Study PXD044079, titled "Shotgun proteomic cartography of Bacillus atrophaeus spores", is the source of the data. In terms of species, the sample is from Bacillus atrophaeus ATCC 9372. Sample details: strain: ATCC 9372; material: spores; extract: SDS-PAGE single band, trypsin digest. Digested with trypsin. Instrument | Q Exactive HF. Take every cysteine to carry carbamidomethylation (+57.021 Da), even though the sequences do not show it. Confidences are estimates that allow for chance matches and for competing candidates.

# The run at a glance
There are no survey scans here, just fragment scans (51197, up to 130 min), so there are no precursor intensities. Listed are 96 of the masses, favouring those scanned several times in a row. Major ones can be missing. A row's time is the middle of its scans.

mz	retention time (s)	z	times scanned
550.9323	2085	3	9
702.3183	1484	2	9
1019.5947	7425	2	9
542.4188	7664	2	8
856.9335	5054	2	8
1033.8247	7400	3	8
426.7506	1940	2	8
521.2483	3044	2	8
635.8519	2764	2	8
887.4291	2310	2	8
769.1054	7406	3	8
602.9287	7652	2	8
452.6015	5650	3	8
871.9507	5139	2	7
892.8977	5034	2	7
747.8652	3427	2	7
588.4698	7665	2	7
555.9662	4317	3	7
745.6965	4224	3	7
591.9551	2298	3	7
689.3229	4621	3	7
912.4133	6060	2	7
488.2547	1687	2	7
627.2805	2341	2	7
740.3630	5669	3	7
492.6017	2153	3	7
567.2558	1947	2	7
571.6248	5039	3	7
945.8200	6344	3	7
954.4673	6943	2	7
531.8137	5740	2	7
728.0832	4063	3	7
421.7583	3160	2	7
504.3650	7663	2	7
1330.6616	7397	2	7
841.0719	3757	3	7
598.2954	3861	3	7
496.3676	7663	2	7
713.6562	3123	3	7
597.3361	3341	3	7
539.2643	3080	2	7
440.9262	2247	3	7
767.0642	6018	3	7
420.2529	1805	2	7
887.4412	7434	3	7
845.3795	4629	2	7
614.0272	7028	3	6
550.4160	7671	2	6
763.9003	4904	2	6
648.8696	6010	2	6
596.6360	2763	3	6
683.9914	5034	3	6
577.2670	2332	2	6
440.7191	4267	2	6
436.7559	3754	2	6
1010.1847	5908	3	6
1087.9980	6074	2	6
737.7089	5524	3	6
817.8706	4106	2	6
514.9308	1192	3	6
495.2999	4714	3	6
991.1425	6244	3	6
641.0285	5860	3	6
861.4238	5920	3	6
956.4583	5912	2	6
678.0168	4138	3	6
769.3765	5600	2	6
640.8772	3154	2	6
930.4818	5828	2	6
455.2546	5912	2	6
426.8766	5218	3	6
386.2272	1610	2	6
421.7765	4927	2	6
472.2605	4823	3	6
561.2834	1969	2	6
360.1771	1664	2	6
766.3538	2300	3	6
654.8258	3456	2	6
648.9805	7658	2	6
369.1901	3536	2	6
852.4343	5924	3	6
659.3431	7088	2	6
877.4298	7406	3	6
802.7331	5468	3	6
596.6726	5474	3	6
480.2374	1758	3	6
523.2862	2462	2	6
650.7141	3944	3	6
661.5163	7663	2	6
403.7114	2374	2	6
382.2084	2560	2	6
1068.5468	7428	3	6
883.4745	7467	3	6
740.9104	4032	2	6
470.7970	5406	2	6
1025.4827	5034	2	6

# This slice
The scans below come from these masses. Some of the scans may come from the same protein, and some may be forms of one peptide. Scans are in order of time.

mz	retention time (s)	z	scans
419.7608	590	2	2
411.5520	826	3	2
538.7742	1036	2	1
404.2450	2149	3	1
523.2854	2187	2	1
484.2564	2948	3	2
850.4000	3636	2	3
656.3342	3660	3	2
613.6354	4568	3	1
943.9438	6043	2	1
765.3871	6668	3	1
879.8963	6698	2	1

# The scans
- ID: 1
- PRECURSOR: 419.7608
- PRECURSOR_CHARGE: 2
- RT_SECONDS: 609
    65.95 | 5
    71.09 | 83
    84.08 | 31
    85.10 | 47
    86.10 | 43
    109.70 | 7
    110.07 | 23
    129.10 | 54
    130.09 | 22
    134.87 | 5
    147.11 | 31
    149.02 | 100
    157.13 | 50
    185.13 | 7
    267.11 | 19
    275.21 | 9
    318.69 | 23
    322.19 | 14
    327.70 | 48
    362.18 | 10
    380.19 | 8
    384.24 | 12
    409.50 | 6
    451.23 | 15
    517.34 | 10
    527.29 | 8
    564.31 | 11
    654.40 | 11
Peptide call: ALHELKK
Match confidence: 0.99
Source protein: IolS (BATR1942_17900, A0ABM5M2W5)
What each peak is:
147.11,y1
275.21,y2
517.34,y4
654.40,y5
327.70,y5²⁺
384.24,y6²⁺
185.13,b2
322.19,b3
451.23,b4
564.31,b5
129.10,y1-H2O
130.09,y1-NH3
318.69,y5-H2O²⁺
157.13,a2
267.11,int HE
362.18,int LHE-H2O
380.19,int LHE
84.08,imm. K-NH3
86.10,imm. L/I
110.07,imm. H

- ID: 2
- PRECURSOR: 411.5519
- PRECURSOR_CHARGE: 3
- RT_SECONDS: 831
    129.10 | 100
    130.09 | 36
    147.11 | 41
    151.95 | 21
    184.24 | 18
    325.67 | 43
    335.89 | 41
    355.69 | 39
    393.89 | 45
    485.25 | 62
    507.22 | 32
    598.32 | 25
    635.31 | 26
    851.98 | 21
Peptide call: RAEQLKDNMK
Match confidence: 0.90
Source protein: IolS (BATR1942_17900, A0ABM5M2W5)
What each peak is:
147.11,y1
507.22,y4
635.31,y5
485.25,b4
598.32,b5
129.10,y1-H2O
130.09,y1-NH3

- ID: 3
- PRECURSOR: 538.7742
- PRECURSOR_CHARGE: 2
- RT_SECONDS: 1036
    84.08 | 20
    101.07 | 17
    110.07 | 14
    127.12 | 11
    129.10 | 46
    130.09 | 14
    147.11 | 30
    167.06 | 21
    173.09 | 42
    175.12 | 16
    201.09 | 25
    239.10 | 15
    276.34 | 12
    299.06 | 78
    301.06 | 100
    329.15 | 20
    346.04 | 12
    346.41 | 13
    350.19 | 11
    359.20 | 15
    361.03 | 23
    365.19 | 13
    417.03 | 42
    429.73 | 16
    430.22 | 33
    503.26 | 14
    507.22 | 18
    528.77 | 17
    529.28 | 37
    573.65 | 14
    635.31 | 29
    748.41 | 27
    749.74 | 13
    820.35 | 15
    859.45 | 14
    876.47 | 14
Compared with scan 2, the neutral mass is about 156.10 Da lighter. Shared peaks include that scan's y1, y4 and y5. Shifted by that mass: scan 2's b4 to 329.15 (b3 here).
Peptide call: AEQLKDNMK
Match confidence: 0.99
Source protein: IolS (BATR1942_17900, A0ABM5M2W5)
What each peak is:
147.11,y1
507.22,y4
635.31,y5
748.41,y6
876.47,y7
503.26,y8²⁺
201.09,b2
329.15,b3
129.10,y1-H2O
130.09,y1-NH3
859.45,y7-NH3
429.73,y7-H2O²⁺
430.22,y7-NH3²⁺
173.09,a2
84.08,imm. K-NH3
101.07,imm. Q

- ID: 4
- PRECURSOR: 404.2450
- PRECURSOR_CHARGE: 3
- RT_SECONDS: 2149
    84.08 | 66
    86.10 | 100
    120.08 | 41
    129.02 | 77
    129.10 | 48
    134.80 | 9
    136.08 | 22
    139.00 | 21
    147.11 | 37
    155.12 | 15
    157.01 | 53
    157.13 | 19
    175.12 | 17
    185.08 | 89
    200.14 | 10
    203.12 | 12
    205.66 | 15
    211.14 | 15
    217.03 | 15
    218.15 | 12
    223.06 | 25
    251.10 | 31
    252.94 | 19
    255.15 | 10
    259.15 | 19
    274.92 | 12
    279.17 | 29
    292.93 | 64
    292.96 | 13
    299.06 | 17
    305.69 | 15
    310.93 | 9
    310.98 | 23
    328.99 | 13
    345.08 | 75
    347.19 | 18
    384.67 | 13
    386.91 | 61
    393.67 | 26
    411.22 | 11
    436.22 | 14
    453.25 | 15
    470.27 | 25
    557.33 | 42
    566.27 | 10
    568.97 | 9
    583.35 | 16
Peptide call: KVNQLAPIAEK
Match confidence: 0.95
Source protein: IolS (BATR1942_17900, A0ABM5M2W5)
What each peak is:
147.11,y1
347.19,y3
557.33,y5
279.17,y5²⁺
470.27,b4
583.35,b5
129.10,y1-H2O
305.69,y6-H2O²⁺
211.14,b2-NH3
453.25,b4-NH3
411.22,int PIAE
84.08,imm. K-NH3
86.10,imm. L/I

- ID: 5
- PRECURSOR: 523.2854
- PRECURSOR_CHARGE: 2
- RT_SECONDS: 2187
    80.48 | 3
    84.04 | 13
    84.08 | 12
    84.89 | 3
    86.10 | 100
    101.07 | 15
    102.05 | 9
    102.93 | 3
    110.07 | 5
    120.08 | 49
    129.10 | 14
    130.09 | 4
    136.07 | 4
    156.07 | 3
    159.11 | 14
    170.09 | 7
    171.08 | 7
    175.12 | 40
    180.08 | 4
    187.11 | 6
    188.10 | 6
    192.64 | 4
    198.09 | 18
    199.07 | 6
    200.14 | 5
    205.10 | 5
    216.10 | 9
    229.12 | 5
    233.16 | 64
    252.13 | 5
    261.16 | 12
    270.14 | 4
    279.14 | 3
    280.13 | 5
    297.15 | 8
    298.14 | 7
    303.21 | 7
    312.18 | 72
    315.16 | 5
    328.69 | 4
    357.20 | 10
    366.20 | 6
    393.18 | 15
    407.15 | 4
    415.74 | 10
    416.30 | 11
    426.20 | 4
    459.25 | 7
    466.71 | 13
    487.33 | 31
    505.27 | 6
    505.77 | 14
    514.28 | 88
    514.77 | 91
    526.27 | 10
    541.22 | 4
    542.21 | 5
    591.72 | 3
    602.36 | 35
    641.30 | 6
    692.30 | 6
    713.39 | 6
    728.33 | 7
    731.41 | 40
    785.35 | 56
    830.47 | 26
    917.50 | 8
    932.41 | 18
Peptide call: QSVEDALKR
Match confidence: 0.99
Source protein: IolS (BATR1942_17900, A0ABM5M2W5)
What each peak is:
175.12,y1
303.21,y2
416.30,y3
487.33,y4
602.36,y5
731.41,y6
366.20,y6²⁺
830.47,y7
415.74,y7²⁺
917.50,y8
459.25,y8²⁺
216.10,b2
315.16,b3
713.39,y6-H2O
357.20,y6-H2O²⁺
198.09,b2-H2O
199.07,b2-NH3
297.15,b3-H2O
298.14,b3-NH3
426.20,b4-H2O
541.22,b5-H2O
542.21,b5-NH3
101.07,a1
188.10,a2
514.28,prec-H2O²⁺
514.77,prec-NH3²⁺
159.11,int SV-CO
187.11,int SV
229.12,int VE
84.04,imm. E-H2O
84.08,imm. K-NH3
86.10,imm. L/I
102.05,imm. E
Further peaks fit a co-eluting peptide: IFGSDVDHR, 2+, precursor 523.26. Ions: b2 261.16, y2 312.18, y4 526.27, y5 641.30, y6 728.33, y7 785.35

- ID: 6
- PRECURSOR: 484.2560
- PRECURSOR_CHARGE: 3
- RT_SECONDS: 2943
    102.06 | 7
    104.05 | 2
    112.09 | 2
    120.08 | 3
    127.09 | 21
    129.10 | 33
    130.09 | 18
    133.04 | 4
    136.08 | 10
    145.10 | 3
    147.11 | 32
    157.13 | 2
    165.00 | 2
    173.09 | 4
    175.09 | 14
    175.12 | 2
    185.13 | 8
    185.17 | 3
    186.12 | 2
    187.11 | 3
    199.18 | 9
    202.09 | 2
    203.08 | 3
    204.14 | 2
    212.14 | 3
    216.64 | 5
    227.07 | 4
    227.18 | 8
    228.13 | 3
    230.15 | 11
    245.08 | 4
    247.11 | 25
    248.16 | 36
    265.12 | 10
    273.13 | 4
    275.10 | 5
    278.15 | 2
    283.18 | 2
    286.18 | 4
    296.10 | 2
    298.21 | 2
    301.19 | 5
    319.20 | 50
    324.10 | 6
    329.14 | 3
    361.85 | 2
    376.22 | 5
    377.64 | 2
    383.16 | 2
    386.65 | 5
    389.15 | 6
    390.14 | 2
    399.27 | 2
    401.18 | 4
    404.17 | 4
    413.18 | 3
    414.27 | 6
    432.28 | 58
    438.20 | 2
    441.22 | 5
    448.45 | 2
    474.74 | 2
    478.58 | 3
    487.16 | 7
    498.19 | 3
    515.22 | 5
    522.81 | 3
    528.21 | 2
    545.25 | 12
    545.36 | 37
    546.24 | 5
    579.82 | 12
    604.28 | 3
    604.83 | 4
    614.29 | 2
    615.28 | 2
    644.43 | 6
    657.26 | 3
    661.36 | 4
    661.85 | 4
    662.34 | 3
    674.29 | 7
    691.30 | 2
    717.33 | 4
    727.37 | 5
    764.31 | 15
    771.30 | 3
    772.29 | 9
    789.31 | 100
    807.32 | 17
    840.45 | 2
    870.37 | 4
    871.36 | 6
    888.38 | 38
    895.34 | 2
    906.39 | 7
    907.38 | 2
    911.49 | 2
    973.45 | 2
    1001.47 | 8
Peptide call: EYNREDVIIATK
Match confidence: 0.99
Source protein: IolS (BATR1942_17900, A0ABM5M2W5)
What each peak is:
147.11,y1
248.16,y2
319.20,y3
432.28,y4
216.64,y4²⁺
545.36,y5
644.43,y6
522.81,y9²⁺
579.82,y10²⁺
661.36,y11²⁺
807.32,b6
906.39,b7
129.10,y1-H2O
130.09,y1-NH3
230.15,y2-H2O
301.19,y3-H2O
414.27,y4-H2O
275.10,b2-H2O
389.15,b3-H2O
545.25,b4-H2O
273.13,b4-H2O²⁺
674.29,b5-H2O
789.31,b6-H2O
888.38,b7-H2O
1001.47,b8-H2O
102.06,a1
265.12,a2
478.58,prec-NH3³⁺
145.10,int AT-CO
157.13,int IA-CO
173.09,int AT
185.13,int IA
199.18,int II-CO
227.07,int ED-H2O
227.18,int II
245.08,int ED
286.18,int IAT
298.21,int IIA
383.16,int RED-H2O
401.18,int RED
515.22,int NRED
112.09,imm. R-NH3
136.08,imm. Y

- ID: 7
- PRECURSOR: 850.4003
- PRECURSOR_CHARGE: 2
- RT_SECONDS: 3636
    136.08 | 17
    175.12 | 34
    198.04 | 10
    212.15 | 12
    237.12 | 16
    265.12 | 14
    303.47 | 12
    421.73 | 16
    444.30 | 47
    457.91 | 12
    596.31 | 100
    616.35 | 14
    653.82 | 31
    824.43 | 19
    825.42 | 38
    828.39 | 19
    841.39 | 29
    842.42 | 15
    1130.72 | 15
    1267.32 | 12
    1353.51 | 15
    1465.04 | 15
Peptide call: YTEDTTFPEGDLRR
Match confidence: 0.99
Source protein: IolS (BATR1942_17900, A0ABM5M2W5)
What each peak is:
175.12,y1
444.30,y3
616.35,y5
421.73,y7²⁺
596.31,y10²⁺
653.82,y11²⁺
265.12,b2
824.43,y7-H2O
825.42,y7-NH3
237.12,a2
841.39,prec-H2O²⁺
136.08,imm. Y

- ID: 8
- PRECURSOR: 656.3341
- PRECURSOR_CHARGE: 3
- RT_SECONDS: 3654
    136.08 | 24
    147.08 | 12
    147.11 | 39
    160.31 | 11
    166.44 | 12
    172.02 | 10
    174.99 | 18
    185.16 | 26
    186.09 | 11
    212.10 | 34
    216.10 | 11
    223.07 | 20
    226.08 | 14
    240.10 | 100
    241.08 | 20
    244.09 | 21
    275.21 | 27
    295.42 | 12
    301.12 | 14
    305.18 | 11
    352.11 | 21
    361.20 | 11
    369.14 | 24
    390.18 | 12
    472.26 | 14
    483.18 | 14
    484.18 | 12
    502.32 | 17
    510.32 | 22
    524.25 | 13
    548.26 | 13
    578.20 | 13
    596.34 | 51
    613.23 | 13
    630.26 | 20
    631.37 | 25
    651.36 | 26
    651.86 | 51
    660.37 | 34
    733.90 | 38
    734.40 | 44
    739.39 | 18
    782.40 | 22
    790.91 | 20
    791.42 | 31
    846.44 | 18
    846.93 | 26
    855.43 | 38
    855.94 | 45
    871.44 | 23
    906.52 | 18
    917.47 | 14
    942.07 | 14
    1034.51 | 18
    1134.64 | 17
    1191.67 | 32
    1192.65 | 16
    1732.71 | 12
Peptide call: EQENFQGDLFKENIKK
Match confidence: 0.99
Source protein: IolS (BATR1942_17900, A0ABM5M2W5)
What each peak is:
147.11,y1
275.21,y2
502.32,y4
631.37,y5
906.52,y7
510.32,y8²⁺
1134.64,y9
1191.67,y10
596.34,y10²⁺
660.37,y11²⁺
733.90,y12²⁺
790.91,y13²⁺
855.43,y14²⁺
651.36,y11-H2O²⁺
651.86,y11-NH3²⁺
782.40,y13-NH3²⁺
846.44,y14-H2O²⁺
846.93,y14-NH3²⁺
240.10,b2-H2O
241.08,b2-NH3
369.14,b3-H2O
483.18,b4-H2O
630.26,b5-H2O
186.09,int QG
216.10,int EN-CO
226.08,int EN-H2O
244.09,int EN
734.40,y12²⁺+i
791.42,y13²⁺+i
855.94,y14²⁺+i

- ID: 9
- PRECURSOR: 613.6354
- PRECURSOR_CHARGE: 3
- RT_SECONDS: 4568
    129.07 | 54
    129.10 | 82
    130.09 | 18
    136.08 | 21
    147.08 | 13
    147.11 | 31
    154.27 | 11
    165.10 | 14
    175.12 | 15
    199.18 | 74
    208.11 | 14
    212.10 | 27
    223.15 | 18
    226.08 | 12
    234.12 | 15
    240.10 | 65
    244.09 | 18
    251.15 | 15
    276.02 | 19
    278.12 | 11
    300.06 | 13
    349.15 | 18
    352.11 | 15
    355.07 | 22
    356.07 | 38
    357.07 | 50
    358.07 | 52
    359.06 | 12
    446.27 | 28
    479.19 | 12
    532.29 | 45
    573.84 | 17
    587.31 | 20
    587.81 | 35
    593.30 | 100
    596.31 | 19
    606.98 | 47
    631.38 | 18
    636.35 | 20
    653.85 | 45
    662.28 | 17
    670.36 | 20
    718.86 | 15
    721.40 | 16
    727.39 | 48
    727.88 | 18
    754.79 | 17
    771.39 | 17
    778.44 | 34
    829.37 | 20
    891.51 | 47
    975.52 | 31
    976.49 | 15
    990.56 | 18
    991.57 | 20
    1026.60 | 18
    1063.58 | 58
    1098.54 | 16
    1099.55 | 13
Compared with scan 8, this peptide measures about 128.10 Da lighter. Shared peaks include scan 8's y1. Moved by the same mass, divided by the ion's charge: scan 8's y7 to 778.44 (y6 here), y8²⁺ to 446.27 (y7²⁺ here), y10 to 1063.58 (y9 here), y10²⁺ to 532.29 (y9²⁺ here), y11²⁺ to 596.31 (y10²⁺ here).
Peptide call: EQENFQGDLFKENIK
Match confidence: 0.90
Source protein: IolS (BATR1942_17900, A0ABM5M2W5)
What each peak is:
147.11,y1
631.38,y5
778.44,y6
446.27,y7²⁺
1063.58,y9
532.29,y9²⁺
596.31,y10²⁺
129.10,y1-H2O
130.09,y1-NH3
587.31,y10-H2O²⁺
587.81,y10-NH3²⁺
240.10,b2-H2O

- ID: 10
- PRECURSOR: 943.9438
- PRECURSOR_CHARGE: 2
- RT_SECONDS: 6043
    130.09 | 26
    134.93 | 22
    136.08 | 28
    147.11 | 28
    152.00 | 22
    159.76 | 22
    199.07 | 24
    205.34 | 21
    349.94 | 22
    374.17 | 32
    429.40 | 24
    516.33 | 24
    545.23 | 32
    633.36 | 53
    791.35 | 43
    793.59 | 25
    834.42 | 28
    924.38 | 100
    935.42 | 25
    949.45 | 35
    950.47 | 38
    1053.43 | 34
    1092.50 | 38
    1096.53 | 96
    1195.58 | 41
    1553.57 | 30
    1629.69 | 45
Peptide call: KEGDDFVFDNSPEFLK
Match confidence: 0.90
Source protein: IolS (BATR1942_17900, A0ABM5M2W5)
What each peak is:
147.11,y1
633.36,y5
834.42,y7
949.45,y8
1096.53,y9
1195.58,y10
545.23,b5
791.35,b7
1053.43,b9
130.09,y1-NH3
935.42,prec-NH3²⁺

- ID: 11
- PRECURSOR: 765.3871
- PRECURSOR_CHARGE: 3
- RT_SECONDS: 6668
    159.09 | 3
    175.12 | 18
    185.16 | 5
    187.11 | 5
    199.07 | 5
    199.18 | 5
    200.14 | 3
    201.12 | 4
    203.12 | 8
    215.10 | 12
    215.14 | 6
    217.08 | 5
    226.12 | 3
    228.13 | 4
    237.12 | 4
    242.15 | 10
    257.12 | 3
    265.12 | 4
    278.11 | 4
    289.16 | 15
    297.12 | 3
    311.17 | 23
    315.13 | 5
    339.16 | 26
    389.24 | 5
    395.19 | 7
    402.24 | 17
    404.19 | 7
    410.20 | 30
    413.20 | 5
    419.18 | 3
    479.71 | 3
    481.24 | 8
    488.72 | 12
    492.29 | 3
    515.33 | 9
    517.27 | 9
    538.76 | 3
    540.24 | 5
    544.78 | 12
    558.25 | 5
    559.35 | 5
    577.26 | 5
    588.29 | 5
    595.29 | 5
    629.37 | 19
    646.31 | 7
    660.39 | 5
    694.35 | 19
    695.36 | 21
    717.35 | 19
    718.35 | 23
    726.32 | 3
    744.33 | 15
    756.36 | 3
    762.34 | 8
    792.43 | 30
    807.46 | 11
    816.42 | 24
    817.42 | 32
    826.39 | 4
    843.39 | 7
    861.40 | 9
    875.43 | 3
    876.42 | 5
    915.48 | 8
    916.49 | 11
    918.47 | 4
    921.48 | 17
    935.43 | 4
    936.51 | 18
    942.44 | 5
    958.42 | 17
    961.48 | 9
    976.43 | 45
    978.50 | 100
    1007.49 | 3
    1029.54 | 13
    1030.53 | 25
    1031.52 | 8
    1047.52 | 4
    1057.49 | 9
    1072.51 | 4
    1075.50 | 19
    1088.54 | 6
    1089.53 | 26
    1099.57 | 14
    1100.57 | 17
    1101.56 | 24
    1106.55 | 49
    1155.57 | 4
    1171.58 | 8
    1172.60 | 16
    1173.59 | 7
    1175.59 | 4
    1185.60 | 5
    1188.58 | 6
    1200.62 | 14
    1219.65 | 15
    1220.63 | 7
Peptide call: EANKDGFVDVLQGEYNLLNR
Match confidence: 0.99
Source protein: IolS (BATR1942_17900, A0ABM5M2W5)
What each peak is:
175.12,y1
289.16,y2
402.24,y3
515.33,y4
629.37,y5
792.43,y6
921.48,y7
978.50,y8
1106.55,y9
1219.65,y10
1047.52,y18²⁺
315.13,b3
558.25,b5
762.34,b7
861.40,b8
976.43,b9
488.72,b9²⁺
1075.50,b10
1188.58,b11
961.48,y8-NH3
481.24,y8-NH3²⁺
1088.54,y9-H2O
1089.53,y9-NH3
544.78,y9-H2O²⁺
297.12,b3-H2O
540.24,b5-H2O
744.33,b7-H2O
843.39,b8-H2O
958.42,b9-H2O
479.71,b9-H2O²⁺
1057.49,b10-H2O
187.11,int VD-CO
200.14,int NL-CO
215.10,int VD
228.13,int NL
242.15,int LQ
278.11,int YN

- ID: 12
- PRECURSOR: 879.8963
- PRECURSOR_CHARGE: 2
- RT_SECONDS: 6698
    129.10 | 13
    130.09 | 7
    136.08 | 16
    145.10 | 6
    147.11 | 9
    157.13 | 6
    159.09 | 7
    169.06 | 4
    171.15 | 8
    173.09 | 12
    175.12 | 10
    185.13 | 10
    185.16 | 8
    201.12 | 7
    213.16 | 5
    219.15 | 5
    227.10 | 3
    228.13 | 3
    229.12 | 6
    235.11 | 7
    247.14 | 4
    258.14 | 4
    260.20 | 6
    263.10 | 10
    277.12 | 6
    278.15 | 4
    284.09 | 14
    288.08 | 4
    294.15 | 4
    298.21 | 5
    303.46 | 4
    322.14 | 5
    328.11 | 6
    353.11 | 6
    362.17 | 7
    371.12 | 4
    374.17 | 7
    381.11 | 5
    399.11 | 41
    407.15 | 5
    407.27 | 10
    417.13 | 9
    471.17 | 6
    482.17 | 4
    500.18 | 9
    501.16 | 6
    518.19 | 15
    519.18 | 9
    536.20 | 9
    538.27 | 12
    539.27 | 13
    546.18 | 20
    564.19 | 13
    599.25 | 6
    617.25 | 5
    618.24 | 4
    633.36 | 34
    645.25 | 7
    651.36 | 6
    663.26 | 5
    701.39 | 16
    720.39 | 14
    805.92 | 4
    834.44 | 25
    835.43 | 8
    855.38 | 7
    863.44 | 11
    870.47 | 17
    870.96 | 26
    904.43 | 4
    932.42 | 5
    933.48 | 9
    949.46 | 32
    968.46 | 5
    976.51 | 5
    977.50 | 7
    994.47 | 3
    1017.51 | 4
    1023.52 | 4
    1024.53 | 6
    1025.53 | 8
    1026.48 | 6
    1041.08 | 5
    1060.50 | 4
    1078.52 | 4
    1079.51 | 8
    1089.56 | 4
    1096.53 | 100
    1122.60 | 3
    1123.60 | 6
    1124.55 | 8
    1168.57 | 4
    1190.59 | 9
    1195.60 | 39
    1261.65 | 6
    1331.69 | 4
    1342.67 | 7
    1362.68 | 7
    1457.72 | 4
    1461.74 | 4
Compared with scan 10, this peptide measures about 128.10 Da lighter. Recurring here: scan 10's y1, y5, y7, y8, y9 and y10. Moved by the same mass: scan 10's b5 to 417.13 (b4 here), b7 to 663.26 (b6 here).
Peptide call: EGDDFVFDNSPEFLK
Match confidence: 0.99
Source protein: IolS (BATR1942_17900, A0ABM5M2W5)
What each peak is:
147.11,y1
260.20,y2
407.27,y3
633.36,y5
720.39,y6
834.44,y7
949.46,y8
1096.53,y9
1195.60,y10
1342.67,y11
417.13,b4
564.19,b5
663.26,b6
129.10,y1-H2O
130.09,y1-NH3
932.42,y8-NH3
1078.52,y9-H2O
1079.51,y9-NH3
169.06,b2-H2O
284.09,b3-H2O
399.11,b4-H2O
546.18,b5-H2O
645.25,b6-H2O
536.20,a5
219.15,int FV-CO
227.10,int PE
235.11,int DF-CO
247.14,int FV
263.10,int DF
277.12,int EF
288.08,int GDD
362.17,int DFV
374.17,int PEF

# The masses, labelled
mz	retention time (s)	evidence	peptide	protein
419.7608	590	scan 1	ALHELKK	IolS (A0ABM5M2W5)
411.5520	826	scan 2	RAEQLKDNMK	IolS (A0ABM5M2W5)
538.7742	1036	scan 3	AEQLKDNMK	IolS (A0ABM5M2W5)
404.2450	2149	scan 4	KVNQLAPIAEK	IolS (A0ABM5M2W5)
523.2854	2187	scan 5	QSVEDALKR	IolS (A0ABM5M2W5)
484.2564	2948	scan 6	EYNREDVIIATK	IolS (A0ABM5M2W5)
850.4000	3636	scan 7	YTEDTTFPEGDLRR	IolS (A0ABM5M2W5)
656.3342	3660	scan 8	EQENFQGDLFKENIKK	IolS (A0ABM5M2W5)
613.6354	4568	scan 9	EQENFQGDLFKENIK	IolS (A0ABM5M2W5)
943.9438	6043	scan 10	KEGDDFVFDNSPEFLK	IolS (A0ABM5M2W5)
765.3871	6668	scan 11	EANKDGFVDVLQGEYNLLNR	IolS (A0ABM5M2W5)
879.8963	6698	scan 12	EGDDFVFDNSPEFLK	IolS (A0ABM5M2W5)

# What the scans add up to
- Scans 1, 2, 3, 4, 5, 6, 7, 8, 9, 10, 11 and 12: 12 peptides of IolS (BATR1942_17900, A0ABM5M2W5). These scans cover residues 73-84, 89-113, 139-145, 164-183, 215-254 and 282-291 of its 310 residues.